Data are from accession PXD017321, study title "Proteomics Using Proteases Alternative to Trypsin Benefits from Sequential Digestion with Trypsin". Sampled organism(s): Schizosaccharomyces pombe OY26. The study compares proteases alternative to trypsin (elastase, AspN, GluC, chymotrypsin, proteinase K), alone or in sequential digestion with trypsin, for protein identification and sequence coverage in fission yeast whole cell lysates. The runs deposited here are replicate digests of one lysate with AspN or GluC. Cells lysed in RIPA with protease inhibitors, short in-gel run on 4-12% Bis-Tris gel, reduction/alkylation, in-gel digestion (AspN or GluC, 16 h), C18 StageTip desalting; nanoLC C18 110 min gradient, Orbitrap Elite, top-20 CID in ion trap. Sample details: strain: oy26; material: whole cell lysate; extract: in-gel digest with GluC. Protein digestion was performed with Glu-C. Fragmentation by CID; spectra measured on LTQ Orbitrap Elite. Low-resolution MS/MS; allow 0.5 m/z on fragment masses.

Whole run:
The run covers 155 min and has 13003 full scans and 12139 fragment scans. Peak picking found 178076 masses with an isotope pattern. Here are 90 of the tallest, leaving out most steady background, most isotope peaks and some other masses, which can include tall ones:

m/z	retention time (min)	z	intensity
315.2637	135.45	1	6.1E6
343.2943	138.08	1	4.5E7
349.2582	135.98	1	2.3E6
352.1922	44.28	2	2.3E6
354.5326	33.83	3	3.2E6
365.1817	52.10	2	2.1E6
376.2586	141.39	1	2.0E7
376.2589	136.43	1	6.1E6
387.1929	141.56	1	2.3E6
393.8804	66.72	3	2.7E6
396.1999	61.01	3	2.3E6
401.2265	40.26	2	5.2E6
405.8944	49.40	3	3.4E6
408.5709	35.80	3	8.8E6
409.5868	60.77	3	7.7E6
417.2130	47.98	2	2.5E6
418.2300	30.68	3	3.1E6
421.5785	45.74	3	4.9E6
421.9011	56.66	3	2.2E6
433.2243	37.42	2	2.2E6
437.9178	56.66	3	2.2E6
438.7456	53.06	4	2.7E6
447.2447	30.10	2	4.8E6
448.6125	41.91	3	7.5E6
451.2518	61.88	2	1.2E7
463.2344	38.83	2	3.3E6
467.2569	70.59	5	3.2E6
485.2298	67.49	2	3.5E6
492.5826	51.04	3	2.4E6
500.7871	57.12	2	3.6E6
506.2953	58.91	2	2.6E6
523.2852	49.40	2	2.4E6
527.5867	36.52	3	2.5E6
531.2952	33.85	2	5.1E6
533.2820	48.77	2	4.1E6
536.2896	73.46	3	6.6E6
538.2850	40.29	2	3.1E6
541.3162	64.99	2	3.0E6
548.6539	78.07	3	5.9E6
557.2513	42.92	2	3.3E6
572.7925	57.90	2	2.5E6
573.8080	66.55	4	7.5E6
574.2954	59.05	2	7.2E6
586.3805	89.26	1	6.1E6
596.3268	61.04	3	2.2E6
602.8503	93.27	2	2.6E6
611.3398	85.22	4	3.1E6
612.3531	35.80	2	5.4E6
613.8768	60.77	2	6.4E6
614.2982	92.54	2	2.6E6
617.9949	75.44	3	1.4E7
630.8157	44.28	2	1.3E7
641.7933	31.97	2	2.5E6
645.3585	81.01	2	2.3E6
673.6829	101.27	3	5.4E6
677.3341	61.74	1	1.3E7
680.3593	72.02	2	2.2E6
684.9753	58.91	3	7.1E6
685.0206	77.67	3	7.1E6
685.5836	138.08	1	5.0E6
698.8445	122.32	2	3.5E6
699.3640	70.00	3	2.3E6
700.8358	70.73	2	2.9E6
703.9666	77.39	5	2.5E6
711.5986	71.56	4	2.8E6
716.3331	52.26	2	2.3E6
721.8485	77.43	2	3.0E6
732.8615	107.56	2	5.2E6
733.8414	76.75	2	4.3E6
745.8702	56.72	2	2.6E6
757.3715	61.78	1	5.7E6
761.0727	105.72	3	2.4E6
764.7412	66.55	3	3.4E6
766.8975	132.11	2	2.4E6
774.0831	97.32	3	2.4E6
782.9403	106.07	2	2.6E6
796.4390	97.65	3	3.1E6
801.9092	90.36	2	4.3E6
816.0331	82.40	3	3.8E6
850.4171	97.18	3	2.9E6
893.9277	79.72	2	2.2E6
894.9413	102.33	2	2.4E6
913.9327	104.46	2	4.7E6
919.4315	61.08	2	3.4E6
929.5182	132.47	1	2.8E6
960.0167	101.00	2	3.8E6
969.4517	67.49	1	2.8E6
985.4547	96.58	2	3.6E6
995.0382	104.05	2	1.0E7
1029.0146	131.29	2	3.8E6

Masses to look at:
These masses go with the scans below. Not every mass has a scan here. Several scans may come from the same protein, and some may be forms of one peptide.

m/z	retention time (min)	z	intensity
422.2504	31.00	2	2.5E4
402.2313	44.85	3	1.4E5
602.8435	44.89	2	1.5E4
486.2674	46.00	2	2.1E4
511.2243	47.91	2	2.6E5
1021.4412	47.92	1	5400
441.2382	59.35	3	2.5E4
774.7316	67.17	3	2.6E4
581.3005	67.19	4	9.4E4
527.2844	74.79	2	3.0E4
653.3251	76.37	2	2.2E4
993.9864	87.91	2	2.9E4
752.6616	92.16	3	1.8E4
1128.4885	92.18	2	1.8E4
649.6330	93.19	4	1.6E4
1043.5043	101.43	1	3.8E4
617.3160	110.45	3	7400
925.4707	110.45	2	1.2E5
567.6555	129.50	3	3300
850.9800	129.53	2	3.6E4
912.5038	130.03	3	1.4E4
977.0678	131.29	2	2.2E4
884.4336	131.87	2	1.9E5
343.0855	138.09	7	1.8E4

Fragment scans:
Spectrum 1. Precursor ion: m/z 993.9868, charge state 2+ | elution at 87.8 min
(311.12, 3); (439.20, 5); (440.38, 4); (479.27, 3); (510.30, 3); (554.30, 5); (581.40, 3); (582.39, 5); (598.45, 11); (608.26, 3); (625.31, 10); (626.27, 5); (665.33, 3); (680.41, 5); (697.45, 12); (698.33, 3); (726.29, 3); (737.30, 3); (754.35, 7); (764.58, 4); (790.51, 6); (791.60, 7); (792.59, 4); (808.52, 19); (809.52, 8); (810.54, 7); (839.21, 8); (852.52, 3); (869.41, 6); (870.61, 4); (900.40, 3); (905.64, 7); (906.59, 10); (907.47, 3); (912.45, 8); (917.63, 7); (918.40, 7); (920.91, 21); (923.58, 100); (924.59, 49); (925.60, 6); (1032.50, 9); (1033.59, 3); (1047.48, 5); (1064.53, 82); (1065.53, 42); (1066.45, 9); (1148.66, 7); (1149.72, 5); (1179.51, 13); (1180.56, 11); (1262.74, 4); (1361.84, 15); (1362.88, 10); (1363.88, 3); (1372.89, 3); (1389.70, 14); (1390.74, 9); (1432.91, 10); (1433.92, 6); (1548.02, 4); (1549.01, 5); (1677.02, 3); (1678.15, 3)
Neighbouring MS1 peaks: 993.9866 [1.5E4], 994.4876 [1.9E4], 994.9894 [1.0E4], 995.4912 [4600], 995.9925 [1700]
Ion assignments: 311.12 = y2 | 626.27 = y5 | 1064.53 = y9 | 1179.51 = y10 | 1389.70 = y12 | 598.45 = b5 | 808.52 = b7 | 923.58 = b8 | 1148.66 = b10 | 1262.74 = b11 | 1361.84 = b12 | 1432.91 = b13 | 1677.02 = b15 | 608.26 = y5-H2O | 1047.48 = y9-NH3 | 581.40 = b5-NH3 | 790.51 = b7-H2O | 791.60 = b7-NH3 | 905.64 = b8-H2O | 906.59 = b8-NH3 | 839.21 = b15(2+) or y7 | 792.59 = b7-NH3 M+1 | 809.52 = b7 M+1 | 907.47 = b8-NH3 M+1 | 924.59 = b8 M+1 | 1065.53 = y9 M+1 | 1149.72 = b10 M+1 | 1180.56 = y10 M+1 | 1362.88 = b12 M+1 | 1390.74 = y12 M+1 | 1433.92 = b13 M+1 | 1678.15 = b15 M+1
Interpretation: LLKENPIDPQNVADEYE
Certainty: firm, 99%
Protein: Probable 6-phosphogluconolactonase (SPCC16C4.10, O74455)

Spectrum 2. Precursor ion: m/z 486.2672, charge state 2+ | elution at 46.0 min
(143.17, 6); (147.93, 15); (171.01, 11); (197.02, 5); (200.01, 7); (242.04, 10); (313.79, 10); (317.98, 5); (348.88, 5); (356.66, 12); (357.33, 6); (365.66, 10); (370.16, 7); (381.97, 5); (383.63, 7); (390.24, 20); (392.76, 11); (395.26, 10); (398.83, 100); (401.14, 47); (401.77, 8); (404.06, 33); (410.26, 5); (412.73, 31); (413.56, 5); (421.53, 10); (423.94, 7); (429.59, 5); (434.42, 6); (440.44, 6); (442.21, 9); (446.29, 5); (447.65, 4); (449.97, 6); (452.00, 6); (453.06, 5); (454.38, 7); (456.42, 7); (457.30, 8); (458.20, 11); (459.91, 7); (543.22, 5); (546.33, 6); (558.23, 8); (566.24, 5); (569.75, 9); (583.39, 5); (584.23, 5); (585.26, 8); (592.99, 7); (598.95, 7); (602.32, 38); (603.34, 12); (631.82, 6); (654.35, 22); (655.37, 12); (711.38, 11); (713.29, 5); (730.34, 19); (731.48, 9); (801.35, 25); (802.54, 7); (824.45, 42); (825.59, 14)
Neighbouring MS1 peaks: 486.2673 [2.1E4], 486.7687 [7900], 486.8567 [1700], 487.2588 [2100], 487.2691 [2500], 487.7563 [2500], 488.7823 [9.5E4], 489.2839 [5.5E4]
Ion assignments: 147.93 = y1 | 317.98 = y3 | 602.32 = y5 | 730.34 = y6 | 365.66 = y6(2+) | 801.35 = y7 | 401.14 = y7(2+) | 458.20 = y8(2+) | 171.01 = b2 | 242.04 = b3 | 370.16 = b4 | 654.35 = b6 | 711.38 = b7 | 824.45 = b8 | 412.73 = b8(2+) | 585.26 = y5-NH3 | 713.29 = y6-NH3 | 143.17 = a2 | 356.66 = y6-H2O(2+) or b7(2+) | 603.34 = y5 M+1 | 731.48 = y6 M+1 | 802.54 = y7 M+1 | 825.59 = b8 M+1
Interpretation: GLAQQRGIE
Certainty: firm, 99%
Protein: Probable 6-phosphogluconolactonase (SPCC16C4.10, O74455)

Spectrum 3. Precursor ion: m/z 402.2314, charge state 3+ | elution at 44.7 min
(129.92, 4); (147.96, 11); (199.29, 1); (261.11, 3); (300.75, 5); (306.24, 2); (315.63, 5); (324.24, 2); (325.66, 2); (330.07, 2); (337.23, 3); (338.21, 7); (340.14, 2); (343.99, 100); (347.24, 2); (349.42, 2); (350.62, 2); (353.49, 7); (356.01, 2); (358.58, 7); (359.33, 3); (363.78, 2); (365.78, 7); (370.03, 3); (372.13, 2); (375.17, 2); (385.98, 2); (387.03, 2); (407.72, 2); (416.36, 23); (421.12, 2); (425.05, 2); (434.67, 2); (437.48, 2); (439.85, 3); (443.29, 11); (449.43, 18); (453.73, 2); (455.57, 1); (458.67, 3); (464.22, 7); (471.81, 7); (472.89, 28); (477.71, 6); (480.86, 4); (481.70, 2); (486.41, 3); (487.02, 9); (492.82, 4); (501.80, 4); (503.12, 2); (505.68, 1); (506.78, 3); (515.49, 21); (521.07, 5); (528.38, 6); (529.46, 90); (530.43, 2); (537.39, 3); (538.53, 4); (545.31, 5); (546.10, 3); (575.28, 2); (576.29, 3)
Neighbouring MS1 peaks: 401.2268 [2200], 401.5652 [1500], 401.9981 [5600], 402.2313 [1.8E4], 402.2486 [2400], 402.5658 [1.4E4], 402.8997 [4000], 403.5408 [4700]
Ion assignments: 147.96 = y1 | 261.11 = y2 | 472.89 = b8(2+) | 529.46 = b9(2+)
Interpretation: RFAGRKDLLE
Certainty: good, 90%
Protein: Argininosuccinate synthase (arg12, O94354)

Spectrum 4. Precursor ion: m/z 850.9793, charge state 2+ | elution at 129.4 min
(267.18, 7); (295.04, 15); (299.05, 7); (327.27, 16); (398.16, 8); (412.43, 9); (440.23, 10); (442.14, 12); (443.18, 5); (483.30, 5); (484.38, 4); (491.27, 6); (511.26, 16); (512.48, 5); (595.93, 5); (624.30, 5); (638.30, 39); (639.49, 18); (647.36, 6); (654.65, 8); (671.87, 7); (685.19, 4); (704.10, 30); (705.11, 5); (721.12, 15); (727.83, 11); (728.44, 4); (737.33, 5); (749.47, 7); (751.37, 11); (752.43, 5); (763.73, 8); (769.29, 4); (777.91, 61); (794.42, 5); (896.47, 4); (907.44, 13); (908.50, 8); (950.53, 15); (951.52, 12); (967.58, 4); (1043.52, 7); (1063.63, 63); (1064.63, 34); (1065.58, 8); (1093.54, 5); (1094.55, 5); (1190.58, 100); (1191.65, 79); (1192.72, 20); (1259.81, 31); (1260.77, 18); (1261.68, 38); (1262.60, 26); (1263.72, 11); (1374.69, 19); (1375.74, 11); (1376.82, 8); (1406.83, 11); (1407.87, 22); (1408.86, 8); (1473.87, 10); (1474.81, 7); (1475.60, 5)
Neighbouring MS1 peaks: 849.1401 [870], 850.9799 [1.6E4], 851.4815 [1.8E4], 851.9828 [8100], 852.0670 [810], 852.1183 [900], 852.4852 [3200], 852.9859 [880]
Ion assignments: 295.04 = y2 | 442.14 = y3 | 638.30 = y5 | 751.37 = y6 | 907.44 = y7 | 1093.54 = y8 | 1190.58 = y9 | 595.93 = y9(2+) | 1261.68 = y10 | 1374.69 = y11 | 1473.87 = y12 | 737.33 = y12(2+) | 327.27 = b3 | 440.23 = b4 | 511.26 = b5 | 794.42 = b7 | 950.53 = b8 | 1063.63 = b9 | 1259.81 = b11 | 1406.83 = b12 | 704.10 = b12(2+) | 777.91 = b13(2+) | 728.44 = y12-H2O(2+) | 299.05 = a3 | 483.30 = a5 | 639.49 = y5 M+1 | 752.43 = y6 M+1 | 908.50 = y7 M+1 | 951.52 = b8 M+1 | 1064.63 = b9 M+1 | 1191.65 = y9 M+1 | 1260.77 = b11 M+1 | 1262.60 = y10 M+1 | 1375.74 = y11 M+1 | 1474.81 = y12 M+1
Interpretation: VQVIAPWRLPVFFE
Certainty: firm, 99%
Protein: Argininosuccinate synthase (arg12, O94354)

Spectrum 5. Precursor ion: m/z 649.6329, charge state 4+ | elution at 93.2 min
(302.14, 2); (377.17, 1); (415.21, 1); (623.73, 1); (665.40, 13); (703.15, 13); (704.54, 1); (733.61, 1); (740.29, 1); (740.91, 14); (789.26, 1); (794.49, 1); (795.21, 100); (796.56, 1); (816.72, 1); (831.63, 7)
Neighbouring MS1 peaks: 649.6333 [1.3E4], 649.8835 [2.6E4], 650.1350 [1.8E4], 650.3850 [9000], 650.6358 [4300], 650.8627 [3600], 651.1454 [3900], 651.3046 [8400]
Ion assignments: 665.40 = y18(3+) | 703.15 = y19(3+) | 740.91 = y20(3+) | 795.21 = y21(3+) | 831.63 = b8-NH3
Interpretation: NVYLLGTSLARPIIARRQIQIAE
Certainty: fair, 80%
Protein: Argininosuccinate synthase (arg12, O94354), if the peptide is right

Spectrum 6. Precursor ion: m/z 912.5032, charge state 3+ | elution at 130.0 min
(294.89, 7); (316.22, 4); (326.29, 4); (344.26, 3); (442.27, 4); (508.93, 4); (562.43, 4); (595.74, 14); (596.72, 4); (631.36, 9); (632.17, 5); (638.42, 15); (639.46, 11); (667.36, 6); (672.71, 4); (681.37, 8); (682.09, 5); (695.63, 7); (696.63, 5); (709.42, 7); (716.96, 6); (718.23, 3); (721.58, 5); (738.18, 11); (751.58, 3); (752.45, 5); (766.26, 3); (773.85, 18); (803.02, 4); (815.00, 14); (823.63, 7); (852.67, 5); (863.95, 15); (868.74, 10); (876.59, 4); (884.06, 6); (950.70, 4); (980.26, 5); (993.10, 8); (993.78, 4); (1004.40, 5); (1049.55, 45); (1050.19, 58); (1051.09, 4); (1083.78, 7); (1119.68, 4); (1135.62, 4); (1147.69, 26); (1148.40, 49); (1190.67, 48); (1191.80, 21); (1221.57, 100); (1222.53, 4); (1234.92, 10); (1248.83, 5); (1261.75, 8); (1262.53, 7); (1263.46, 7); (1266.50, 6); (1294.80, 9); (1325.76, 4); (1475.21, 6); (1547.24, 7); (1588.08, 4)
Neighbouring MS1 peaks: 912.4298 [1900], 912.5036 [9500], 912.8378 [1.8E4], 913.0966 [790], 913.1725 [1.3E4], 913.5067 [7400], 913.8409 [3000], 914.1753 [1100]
Against scan 4, the neutral mass is about 1034.54 Da heavier. The peaks in common include that scan's y3, y5, y6, y9, y9(2+) and y10. Shifted by that mass, divided by the ion's charge: scan 4's b12(2+) to 1221.57 (b21(2+) here), b13(2+) to 1294.80 (b22(2+) here).
Ion assignments: 442.27 = y3 | 638.42 = y5 | 751.58 = y6 | 1190.67 = y9 | 595.74 = y9(2+) | 1261.75 = y10 | 631.36 = y10(2+) | 823.63 = b7 | 738.18 = b13(2+) | 773.85 = b14(2+) | 993.10 = b17(2+) | 1049.55 = b18(2+) | 1147.69 = b20(2+) | 1221.57 = b21(2+) | 1294.80 = b22(2+) | 863.95 = b22(3+) | 1191.80 = y9 M+1
Interpretation: LAYYALKPDVQVIAPWRLPVFFE
Certainty: firm, 99%
Protein: Argininosuccinate synthase (arg12, O94354)

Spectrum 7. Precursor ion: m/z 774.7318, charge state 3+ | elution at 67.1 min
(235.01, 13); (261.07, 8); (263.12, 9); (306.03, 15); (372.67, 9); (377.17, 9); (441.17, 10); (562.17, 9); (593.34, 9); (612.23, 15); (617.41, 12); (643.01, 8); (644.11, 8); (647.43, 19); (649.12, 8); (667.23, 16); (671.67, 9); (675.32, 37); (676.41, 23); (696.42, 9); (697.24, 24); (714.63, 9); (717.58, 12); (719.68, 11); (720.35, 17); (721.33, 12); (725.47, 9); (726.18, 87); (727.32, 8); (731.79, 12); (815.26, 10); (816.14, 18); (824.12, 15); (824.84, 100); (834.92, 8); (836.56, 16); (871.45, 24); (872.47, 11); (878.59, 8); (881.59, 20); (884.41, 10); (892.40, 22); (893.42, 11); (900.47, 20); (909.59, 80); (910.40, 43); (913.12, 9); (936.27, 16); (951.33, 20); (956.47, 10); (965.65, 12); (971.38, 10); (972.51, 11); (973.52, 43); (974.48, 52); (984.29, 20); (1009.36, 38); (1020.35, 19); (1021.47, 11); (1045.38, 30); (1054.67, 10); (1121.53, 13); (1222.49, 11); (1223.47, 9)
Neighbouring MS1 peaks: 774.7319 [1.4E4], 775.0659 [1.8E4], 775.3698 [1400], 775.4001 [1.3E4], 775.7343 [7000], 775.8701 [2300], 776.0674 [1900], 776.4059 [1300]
Ion assignments: 263.12 = y2 | 667.23 = y5 | 892.40 = y7 | 1020.35 = y8 | 1121.53 = y9 | 1222.49 = y10 | 612.23 = y10(2+) | 726.18 = y12(2+) | 824.84 = y14(2+) | 909.59 = y16(2+) | 973.52 = y17(2+) | 1009.36 = y18(2+) | 235.01 = b2 | 306.03 = b3 | 377.17 = b4 | 562.17 = b6 | 675.32 = b7 | 871.45 = b9 | 972.51 = b10 | 872.47 = b9 M+1 | 893.42 = y7 M+1 | 1021.47 = y8 M+1 | 1223.47 = y10 M+1
Interpretation: YAAAKGIPVTQTTKKPWSMDE
Certainty: firm, 99%
Protein: Argininosuccinate synthase (arg12, O94354)

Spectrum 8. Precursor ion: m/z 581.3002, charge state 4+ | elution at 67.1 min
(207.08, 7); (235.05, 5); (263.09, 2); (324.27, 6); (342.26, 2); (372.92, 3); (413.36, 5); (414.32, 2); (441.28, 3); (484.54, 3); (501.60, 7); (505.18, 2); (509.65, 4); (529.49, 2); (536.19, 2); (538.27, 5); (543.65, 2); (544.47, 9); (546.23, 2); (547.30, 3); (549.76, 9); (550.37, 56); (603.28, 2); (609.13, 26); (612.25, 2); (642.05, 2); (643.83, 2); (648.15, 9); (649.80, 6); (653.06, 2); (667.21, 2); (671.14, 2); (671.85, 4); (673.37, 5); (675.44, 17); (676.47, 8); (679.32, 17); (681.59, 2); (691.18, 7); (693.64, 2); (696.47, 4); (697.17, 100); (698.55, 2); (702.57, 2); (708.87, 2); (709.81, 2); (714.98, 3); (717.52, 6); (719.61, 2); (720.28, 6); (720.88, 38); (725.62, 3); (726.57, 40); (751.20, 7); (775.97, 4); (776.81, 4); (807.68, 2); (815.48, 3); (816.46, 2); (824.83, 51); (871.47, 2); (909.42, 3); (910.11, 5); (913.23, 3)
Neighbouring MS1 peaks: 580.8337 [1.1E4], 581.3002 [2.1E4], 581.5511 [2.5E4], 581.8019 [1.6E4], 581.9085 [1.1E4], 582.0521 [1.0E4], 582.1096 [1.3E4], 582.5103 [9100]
Same neutral mass as scan 7, at another charge and at about the same time. Recurring here: that scan's b2, b7, y2, y12(2+), y14(2+) and y16(2+).
Ion assignments: 263.09 = y2 | 726.57 = y12(2+) | 775.97 = y13(2+) | 824.83 = y14(2+) | 909.42 = y16(2+) | 697.17 = y19(3+) | 235.05 = b2 | 505.18 = b5 | 675.44 = b7 | 207.08 = a2 | 550.37 = y14(3+) or b11(2+) | 609.13 = b17-NH3(3+) or b17-H2O(3+) | 676.47 = b7 M+1
Interpretation: YAAAKGIPVTQTTKKPWSMDE
Certainty: firm, 99%
Protein: Argininosuccinate synthase (arg12, O94354)

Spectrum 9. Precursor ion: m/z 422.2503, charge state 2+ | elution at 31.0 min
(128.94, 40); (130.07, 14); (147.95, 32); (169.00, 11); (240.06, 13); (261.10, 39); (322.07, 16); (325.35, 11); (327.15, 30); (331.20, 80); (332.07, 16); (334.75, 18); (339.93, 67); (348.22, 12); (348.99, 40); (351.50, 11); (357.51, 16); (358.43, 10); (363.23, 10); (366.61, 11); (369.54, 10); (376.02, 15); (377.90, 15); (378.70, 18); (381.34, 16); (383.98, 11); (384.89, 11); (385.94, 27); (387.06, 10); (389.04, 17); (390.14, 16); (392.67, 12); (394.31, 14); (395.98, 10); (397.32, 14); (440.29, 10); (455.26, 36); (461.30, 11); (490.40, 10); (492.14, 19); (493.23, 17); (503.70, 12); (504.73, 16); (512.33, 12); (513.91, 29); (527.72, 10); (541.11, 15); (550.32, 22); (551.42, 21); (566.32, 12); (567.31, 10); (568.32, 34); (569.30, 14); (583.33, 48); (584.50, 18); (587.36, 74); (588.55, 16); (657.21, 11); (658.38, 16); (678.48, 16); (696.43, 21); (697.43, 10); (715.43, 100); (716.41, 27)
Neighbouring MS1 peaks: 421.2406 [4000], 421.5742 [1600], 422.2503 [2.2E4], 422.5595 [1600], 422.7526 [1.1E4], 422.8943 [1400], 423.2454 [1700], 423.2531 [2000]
Ion assignments: 147.95 = y1 | 261.10 = y2 | 490.40 = y4 | 587.36 = y5 | 658.38 = y6 | 715.43 = y7 | 455.26 = b5 | 583.33 = b6 | 696.43 = b7 | 169.00 = b2-NH3 | 240.06 = b3-NH3 | 566.32 = b6-NH3 | 584.50 = b6 M+1 | 588.55 = y5 M+1 | 697.43 = b7 M+1 | 716.41 = y7 M+1
Interpretation: KGAPTKLE
Certainty: firm, 99%
Protein: Argininosuccinate synthase (arg12, O94354)

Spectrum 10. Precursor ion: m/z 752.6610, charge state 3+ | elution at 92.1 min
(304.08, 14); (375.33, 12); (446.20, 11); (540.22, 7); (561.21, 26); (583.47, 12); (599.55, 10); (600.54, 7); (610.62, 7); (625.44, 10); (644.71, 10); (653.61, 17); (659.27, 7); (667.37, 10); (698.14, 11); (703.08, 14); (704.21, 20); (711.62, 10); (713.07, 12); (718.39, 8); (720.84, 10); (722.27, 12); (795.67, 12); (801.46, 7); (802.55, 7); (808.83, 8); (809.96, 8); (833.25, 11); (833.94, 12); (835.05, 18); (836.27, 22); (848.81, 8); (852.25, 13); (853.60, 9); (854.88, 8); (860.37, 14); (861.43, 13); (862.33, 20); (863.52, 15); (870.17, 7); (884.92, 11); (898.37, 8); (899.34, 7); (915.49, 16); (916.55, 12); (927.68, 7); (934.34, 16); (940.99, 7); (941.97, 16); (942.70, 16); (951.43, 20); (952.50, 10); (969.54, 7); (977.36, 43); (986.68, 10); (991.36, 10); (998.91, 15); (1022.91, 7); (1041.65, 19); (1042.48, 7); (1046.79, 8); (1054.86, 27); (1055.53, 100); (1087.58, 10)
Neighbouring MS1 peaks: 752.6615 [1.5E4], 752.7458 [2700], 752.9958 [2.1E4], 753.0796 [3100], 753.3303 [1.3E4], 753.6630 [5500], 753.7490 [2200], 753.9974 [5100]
Ion assignments: 304.08 = y2 | 446.20 = y4 | 561.21 = y5 | 862.33 = y7 | 991.36 = y8 | 703.08 = y12(2+) | 942.70 = y16(2+) | 1022.91 = y17(2+) | 667.37 = b5 | 852.25 = b7 | 951.43 = b8 | 848.81 = b14(2+) | 977.36 = b17(2+) | 1054.86 = b18(2+) | 934.34 = b8-NH3 | 952.50 = b8 M+1
Interpretation: VIC[Carbamidomethyl]YMANVGQEEDWDAARE
Certainty: firm, 99%
Protein: Argininosuccinate synthase (arg12, O94354)

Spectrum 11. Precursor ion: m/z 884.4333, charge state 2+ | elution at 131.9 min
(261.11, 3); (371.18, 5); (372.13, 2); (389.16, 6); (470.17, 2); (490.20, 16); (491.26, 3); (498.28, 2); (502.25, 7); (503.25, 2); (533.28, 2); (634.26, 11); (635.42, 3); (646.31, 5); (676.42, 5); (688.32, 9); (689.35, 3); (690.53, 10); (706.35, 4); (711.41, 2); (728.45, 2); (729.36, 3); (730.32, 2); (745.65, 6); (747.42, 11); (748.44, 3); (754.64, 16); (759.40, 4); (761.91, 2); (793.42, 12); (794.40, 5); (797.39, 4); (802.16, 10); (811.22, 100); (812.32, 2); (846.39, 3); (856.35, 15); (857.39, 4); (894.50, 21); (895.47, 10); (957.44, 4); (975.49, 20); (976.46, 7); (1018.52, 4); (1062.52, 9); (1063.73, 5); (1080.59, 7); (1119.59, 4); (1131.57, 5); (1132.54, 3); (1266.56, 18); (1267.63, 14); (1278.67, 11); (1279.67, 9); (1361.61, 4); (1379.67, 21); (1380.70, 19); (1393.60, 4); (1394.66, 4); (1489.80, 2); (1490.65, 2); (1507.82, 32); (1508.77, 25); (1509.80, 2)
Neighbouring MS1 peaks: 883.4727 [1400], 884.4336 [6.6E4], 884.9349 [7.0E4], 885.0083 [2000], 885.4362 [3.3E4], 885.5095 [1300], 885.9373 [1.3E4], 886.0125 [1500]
Ion assignments: 261.11 = y2 | 389.16 = y3 | 502.25 = y4 | 706.35 = y6 | 793.42 = y7 | 894.50 = y8 | 1080.59 = y9 | 1278.67 = y11 | 1393.60 = y12 | 490.20 = b5 | 688.32 = b7 | 975.49 = b9 | 1062.52 = b10 | 1119.59 = b11 | 1266.56 = b12 | 1379.67 = b13 | 1507.82 = b14 | 371.18 = y3-H2O | 856.35 = b8-H2O | 957.44 = b9-H2O | 1361.61 = b13-H2O | 1489.80 = b14-H2O | 846.39 = a8 | 491.26 = b5 M+1 | 503.25 = y4 M+1 | 794.40 = y7 M+1 | 857.39 = b8-H2O M+1 | 895.47 = y8 M+1 | 976.46 = b9 M+1 | 1267.63 = b12 M+1 | 1279.67 = y11 M+1 | 1380.70 = b13 M+1 | 1508.77 = b14 M+1
Interpretation: LGGFDPTWTSGFIQIE
Certainty: firm, 99%
Protein: Argininosuccinate synthase (arg12, O94354)

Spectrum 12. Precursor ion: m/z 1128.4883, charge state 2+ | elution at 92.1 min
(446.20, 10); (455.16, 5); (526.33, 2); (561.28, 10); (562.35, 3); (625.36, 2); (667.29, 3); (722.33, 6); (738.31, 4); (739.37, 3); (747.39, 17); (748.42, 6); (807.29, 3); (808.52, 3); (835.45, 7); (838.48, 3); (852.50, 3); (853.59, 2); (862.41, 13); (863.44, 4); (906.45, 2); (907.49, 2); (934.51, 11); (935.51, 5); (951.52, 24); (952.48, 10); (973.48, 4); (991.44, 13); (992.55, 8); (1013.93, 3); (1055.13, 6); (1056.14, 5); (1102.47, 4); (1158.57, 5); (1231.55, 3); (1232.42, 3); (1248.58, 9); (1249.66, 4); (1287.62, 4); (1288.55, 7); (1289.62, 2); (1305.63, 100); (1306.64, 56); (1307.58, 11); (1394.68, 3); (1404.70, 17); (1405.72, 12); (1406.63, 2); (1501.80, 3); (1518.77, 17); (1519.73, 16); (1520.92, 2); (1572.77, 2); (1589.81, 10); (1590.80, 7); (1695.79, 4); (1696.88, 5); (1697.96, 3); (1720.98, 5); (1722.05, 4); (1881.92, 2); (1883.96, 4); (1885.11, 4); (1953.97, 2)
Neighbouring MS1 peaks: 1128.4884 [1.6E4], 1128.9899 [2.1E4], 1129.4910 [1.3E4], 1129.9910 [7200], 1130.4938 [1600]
The same neutral mass as scan 10, at another charge and at about the same time. The peaks in common include that scan's b5, b7, b8, y4, y5, y7 and y8.
Ion assignments: 446.20 = y4 | 561.28 = y5 | 747.39 = y6 | 862.41 = y7 | 991.44 = y8 | 1248.58 = y10 | 1305.63 = y11 | 1404.70 = y12 | 1518.77 = y13 | 1589.81 = y14 | 1883.96 = y16 | 667.29 = b5 | 738.31 = b6 | 852.50 = b7 | 951.52 = b8 | 1394.68 = b12 | 1695.79 = b14 | 1881.92 = b16 | 973.48 = y8-H2O | 1102.47 = y9-H2O | 1231.55 = y10-NH3 | 1287.62 = y11-H2O | 1288.55 = y11-NH3 | 1572.77 = y14-NH3 | 835.45 = b7-NH3 | 934.51 = b8-NH3 | 562.35 = y5 M+1 | 748.42 = y6 M+1 | 863.44 = y7 M+1 | 935.51 = b8-NH3 M+1 | 952.48 = b8 M+1 | 992.55 = y8 M+1 | 1232.42 = y10-NH3 M+1 | 1249.66 = y10 M+1 | 1289.62 = y11-NH3 M+1 | 1306.64 = y11 M+1 | 1405.72 = y12 M+1 | 1519.73 = y13 M+1 | 1590.80 = y14 M+1 | 1696.88 = b14 M+1 | 1885.11 = y16 M+1
Interpretation: VIC[Carbamidomethyl]YMANVGQEEDWDAARE
Certainty: firm, 99%
Protein: Argininosuccinate synthase (arg12, O94354)

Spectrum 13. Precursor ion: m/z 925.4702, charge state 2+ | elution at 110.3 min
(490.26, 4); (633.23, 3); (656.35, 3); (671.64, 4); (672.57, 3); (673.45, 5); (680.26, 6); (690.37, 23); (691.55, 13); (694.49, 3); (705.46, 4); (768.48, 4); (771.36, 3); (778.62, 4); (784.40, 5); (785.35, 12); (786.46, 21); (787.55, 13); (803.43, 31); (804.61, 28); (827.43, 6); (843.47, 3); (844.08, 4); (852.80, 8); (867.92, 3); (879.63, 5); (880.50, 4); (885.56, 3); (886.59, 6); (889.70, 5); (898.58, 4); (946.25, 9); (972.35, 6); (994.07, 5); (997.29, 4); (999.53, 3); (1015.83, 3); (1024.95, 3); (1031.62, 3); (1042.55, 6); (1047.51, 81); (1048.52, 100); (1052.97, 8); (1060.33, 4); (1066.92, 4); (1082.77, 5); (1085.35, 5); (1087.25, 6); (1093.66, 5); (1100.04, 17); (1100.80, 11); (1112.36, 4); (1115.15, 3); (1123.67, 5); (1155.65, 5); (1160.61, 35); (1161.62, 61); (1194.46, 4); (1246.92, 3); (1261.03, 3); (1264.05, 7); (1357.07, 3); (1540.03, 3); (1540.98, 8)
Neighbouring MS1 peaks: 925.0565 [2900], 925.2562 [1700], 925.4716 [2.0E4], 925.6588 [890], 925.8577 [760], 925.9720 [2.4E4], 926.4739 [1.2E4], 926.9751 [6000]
Ion assignments: 680.26 = y6 | 1047.51 = y10 | 1160.61 = y11 | 490.26 = b4 | 690.37 = b6 | 803.43 = b7 | 1042.55 = b10 | 673.45 = b6-NH3 | 785.35 = b7-H2O | 786.46 = b7-NH3 | 691.55 = b6 M+1 | 787.55 = b7-NH3 M+1
Interpretation: FINDTVIPAAQANAIYE
Certainty: good, 90%
Protein: Argininosuccinate synthase (arg12, O94354)

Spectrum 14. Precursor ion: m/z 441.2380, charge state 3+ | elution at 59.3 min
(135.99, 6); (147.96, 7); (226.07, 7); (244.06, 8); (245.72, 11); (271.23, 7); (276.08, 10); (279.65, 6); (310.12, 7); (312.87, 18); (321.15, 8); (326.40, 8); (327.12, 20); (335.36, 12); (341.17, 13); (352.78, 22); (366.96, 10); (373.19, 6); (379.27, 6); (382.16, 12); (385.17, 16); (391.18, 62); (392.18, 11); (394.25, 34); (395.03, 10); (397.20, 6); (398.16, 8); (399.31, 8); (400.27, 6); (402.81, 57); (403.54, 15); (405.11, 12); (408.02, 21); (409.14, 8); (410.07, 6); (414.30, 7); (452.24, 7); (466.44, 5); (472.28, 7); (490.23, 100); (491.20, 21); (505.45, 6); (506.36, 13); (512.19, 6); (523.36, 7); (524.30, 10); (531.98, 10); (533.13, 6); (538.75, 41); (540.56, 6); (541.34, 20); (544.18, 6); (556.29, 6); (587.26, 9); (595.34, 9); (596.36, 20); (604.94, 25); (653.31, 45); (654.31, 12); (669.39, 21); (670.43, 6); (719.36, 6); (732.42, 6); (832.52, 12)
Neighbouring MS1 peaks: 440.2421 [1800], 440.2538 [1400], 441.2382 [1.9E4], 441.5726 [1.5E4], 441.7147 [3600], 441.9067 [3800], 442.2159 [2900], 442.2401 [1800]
Ion assignments: 276.08 = y2 | 391.18 = y3 | 490.23 = y4 | 245.72 = y4(2+) | 653.31 = y5 | 327.12 = y5(2+) | 505.45 = y8(2+) | 604.94 = y10(2+) | 541.34 = b5 | 271.23 = b5(2+) | 669.39 = b6 | 335.36 = b6(2+) | 832.52 = b7 | 466.44 = b8(2+) | 373.19 = y3-H2O | 472.28 = y4-H2O | 382.16 = y6-H2O(2+) | 523.36 = b5-H2O | 135.99 = imm(Y) | 392.18 = y3 M+1 | 491.20 = y4 M+1 | 654.31 = y5 M+1 | 670.43 = b6 M+1
Interpretation: IKAIDQYVDKE
Certainty: firm, 99%
Protein: BAG family molecular chaperone regulator 1A (bag101, O60125)

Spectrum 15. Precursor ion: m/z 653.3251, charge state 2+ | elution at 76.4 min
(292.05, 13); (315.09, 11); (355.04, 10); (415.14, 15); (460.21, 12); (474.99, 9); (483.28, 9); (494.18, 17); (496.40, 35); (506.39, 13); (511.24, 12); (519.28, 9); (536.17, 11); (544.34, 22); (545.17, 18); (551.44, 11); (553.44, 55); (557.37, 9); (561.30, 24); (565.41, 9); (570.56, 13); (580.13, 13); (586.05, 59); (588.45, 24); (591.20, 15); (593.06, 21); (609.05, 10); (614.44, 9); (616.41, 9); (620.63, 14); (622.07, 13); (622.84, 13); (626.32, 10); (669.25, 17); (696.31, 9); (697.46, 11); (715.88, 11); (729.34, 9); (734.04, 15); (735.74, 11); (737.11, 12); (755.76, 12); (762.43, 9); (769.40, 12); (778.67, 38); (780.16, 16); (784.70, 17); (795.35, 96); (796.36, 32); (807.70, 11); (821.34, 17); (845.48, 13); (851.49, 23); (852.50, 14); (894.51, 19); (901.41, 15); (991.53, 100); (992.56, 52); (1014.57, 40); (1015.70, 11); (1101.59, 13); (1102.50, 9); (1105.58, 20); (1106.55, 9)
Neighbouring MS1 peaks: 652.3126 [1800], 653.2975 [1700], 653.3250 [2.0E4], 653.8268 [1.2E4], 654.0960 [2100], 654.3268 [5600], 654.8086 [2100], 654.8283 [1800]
Ion assignments: 292.05 = y3 | 561.30 = y5 | 795.35 = y7 | 894.51 = y8 | 991.53 = y9 | 496.40 = y9(2+) | 1105.58 = y10 | 553.44 = y10(2+) | 315.09 = b3 | 511.24 = b5 | 901.41 = b8 | 1014.57 = b9 | 1101.59 = b10 | 494.18 = b5-NH3 | 483.28 = a5 | 796.36 = y7 M+1 | 992.56 = y9 M+1 | 1015.70 = b9 M+1 | 1102.50 = b10 M+1 | 1106.55 = y10 M+1
Interpretation: AENPVFSRISGE
Certainty: firm, 99%
Protein: BAG family molecular chaperone regulator 1A (bag101, O60125)

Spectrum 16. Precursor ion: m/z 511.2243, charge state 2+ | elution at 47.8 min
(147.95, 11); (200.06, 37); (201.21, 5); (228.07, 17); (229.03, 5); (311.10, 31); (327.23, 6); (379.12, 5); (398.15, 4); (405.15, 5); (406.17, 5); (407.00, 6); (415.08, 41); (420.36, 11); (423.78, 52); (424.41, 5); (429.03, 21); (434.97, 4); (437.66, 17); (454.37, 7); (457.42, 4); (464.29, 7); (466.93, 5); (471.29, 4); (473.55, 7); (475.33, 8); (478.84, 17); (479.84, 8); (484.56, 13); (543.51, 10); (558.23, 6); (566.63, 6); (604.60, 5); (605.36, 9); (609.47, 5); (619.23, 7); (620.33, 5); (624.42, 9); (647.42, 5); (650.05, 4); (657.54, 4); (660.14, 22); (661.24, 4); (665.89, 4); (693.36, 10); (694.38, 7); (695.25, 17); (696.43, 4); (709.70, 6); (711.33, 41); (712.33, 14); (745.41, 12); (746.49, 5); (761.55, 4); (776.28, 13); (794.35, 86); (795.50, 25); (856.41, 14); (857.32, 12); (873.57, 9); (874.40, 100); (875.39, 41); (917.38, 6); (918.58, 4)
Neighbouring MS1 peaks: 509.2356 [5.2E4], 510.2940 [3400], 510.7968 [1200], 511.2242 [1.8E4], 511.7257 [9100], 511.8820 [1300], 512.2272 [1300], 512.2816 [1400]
Ion assignments: 147.95 = y1 | 311.10 = y2 | 398.15 = y3 | 558.23 = y4 | 695.25 = y5 | 794.35 = y6 | 454.37 = y7(2+) | 228.07 = b2 | 327.23 = b3 | 464.29 = b4 | 624.42 = b5 | 711.33 = b6 | 874.40 = b7 | 437.66 = b7(2+) | 776.28 = y6-H2O | 693.36 = b6-H2O | 856.41 = b7-H2O | 200.06 = a2 | 696.43 = y5 M+1 | 712.33 = b6 M+1 | 795.50 = y6 M+1 | 875.39 = b7 M+1
Interpretation: NIVHC[Carbamidomethyl]SYE
Certainty: firm, 99%
Protein: Argininosuccinate synthase (arg12, O94354)

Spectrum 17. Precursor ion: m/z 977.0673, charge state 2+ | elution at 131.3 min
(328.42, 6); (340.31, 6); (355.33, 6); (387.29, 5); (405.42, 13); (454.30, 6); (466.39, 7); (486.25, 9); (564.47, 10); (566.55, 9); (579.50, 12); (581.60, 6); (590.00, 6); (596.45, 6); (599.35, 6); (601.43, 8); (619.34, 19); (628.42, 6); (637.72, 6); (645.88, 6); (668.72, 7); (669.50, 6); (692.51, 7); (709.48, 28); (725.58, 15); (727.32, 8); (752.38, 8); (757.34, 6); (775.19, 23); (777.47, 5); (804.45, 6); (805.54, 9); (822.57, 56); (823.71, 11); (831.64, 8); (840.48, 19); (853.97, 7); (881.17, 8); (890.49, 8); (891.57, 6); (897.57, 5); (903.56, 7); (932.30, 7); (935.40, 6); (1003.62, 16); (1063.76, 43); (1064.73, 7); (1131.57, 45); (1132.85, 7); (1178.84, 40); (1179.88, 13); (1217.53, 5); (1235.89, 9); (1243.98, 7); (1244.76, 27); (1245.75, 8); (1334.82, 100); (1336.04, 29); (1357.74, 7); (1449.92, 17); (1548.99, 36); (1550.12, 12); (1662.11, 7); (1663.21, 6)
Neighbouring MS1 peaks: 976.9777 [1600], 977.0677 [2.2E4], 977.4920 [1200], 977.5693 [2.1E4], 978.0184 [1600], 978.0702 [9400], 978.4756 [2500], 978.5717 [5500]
Ion assignments: 405.42 = y4 | 619.34 = y6 | 890.49 = y9 | 1003.62 = y10 | 1131.57 = y11 | 566.55 = y11(2+) | 1244.76 = y12 | 1357.74 = y13 | 340.31 = b3 | 596.45 = b5 | 709.48 = b6 | 822.57 = b7 | 1063.76 = b9 | 1178.84 = b10 | 590.00 = b10(2+) | 1235.89 = b11 | 1334.82 = b12 | 1449.92 = b13 | 725.58 = b13(2+) | 1548.99 = b14 | 775.19 = b14(2+) | 1662.11 = b15 | 831.64 = b15(2+) | 903.56 = b17(2+) | 387.29 = y4-H2O | 486.25 = y5-H2O | 601.43 = y6-H2O | 757.34 = y8-H2O | 579.50 = b5-NH3 | 692.51 = b6-NH3 | 804.45 = b7-H2O | 805.54 = b7-NH3 | 823.71 = b7 M+1 | 891.57 = y9 M+1 | 1064.73 = b9 M+1 | 1179.88 = b10 M+1 | 1245.75 = y12 M+1 | 1550.12 = b14 M+1 | 1663.21 = b15 M+1
Interpretation: LLLQQLLKLDGVDVLGSE
Certainty: firm, 99%
Protein: BAG family molecular chaperone regulator 1A (bag101, O60125)

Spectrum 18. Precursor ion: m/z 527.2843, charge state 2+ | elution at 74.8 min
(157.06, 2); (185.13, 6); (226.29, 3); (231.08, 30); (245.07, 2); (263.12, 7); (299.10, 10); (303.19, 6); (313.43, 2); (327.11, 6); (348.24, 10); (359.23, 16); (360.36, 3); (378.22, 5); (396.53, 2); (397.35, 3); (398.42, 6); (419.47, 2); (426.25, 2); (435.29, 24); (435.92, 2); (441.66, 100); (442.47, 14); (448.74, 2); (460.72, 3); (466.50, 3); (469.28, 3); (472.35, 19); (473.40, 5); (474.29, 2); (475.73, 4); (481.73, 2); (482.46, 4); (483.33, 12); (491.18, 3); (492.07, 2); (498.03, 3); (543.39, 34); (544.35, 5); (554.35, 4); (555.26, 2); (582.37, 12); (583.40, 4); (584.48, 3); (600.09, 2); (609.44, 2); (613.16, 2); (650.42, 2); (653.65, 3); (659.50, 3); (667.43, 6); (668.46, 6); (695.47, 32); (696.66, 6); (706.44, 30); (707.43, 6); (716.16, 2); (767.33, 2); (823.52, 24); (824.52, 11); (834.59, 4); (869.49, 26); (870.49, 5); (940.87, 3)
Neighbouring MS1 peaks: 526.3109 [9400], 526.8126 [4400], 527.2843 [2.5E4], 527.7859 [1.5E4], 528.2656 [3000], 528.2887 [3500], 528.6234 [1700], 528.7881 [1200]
Ion assignments: 231.08 = y2 | 359.23 = y3 | 472.35 = y4 | 543.39 = y5 | 706.44 = y6 | 869.49 = y7 | 435.29 = y7(2+) | 185.13 = b2 | 348.24 = b3 | 582.37 = b5 | 695.47 = b6 | 823.52 = b7 | 483.33 = a4 | 554.35 = a5 | 667.43 = a6 | 360.36 = y3 M+1 | 473.40 = y4 M+1 | 544.35 = y5 M+1 | 583.40 = b5 M+1 | 696.66 = b6 M+1 | 707.43 = y6 M+1 | 824.52 = b7 M+1 | 870.49 = y7 M+1
Interpretation: LAYYALKPD
Certainty: firm, 99%
Protein: Argininosuccinate synthase (arg12, O94354)

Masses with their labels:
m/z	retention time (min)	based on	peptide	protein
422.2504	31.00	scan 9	KGAPTKLE	arg12
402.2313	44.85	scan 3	RFAGRKDLLE	arg12
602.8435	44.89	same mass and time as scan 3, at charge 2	RFAGRKDLLE	arg12
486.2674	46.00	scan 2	GLAQQRGIE	SPCC16C4.10
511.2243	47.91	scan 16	NIVHC[Carbamidomethyl]SYE	arg12
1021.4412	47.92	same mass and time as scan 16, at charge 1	NIVHC[Carbamidomethyl]SYE	arg12
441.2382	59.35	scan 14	IKAIDQYVDKE	bag101
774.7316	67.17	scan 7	YAAAKGIPVTQTTKKPWSMDE	arg12
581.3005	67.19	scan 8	YAAAKGIPVTQTTKKPWSMDE	arg12
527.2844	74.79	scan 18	LAYYALKPD	arg12
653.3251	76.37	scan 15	AENPVFSRISGE	bag101
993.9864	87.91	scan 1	LLKENPIDPQNVADEYE	SPCC16C4.10
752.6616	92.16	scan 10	VIC[Carbamidomethyl]YMANVGQEEDWDAARE	arg12
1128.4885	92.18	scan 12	VIC[Carbamidomethyl]YMANVGQEEDWDAARE	arg12
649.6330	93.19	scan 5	NVYLLGTSLARPIIARRQIQIAE (uncertain)	arg12, if the peptide is right
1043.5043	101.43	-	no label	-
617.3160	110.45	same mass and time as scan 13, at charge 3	FINDTVIPAAQANAIYE	arg12
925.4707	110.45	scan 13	FINDTVIPAAQANAIYE	arg12
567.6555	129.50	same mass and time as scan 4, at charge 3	VQVIAPWRLPVFFE	arg12
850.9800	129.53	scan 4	VQVIAPWRLPVFFE	arg12
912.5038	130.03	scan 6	LAYYALKPDVQVIAPWRLPVFFE	arg12
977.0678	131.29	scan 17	LLLQQLLKLDGVDVLGSE	bag101
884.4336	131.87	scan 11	LGGFDPTWTSGFIQIE	arg12
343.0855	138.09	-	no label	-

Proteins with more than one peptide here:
- Scans 1 and 2: 2 peptides of Probable 6-phosphogluconolactonase (SPCC16C4.10, O74455). These scans cover residues 50-58 and 107-123 of its 257 residues.
- Scans 3, 4, 6, 7, 8, 9, 10, 11, 12, 13, 16 and 18: 10 peptides of Argininosuccinate synthase (arg12, O94354). These scans cover residues 32-50, 69-85, 131-192, 230-237 and 381-396 of its 410 residues. Scan 5 may belong here too.
- Scans 14, 15 and 17: 3 peptides of BAG family molecular chaperone regulator 1A (bag101, O60125). These scans cover residues 98-120 and 149-166 of its 195 residues.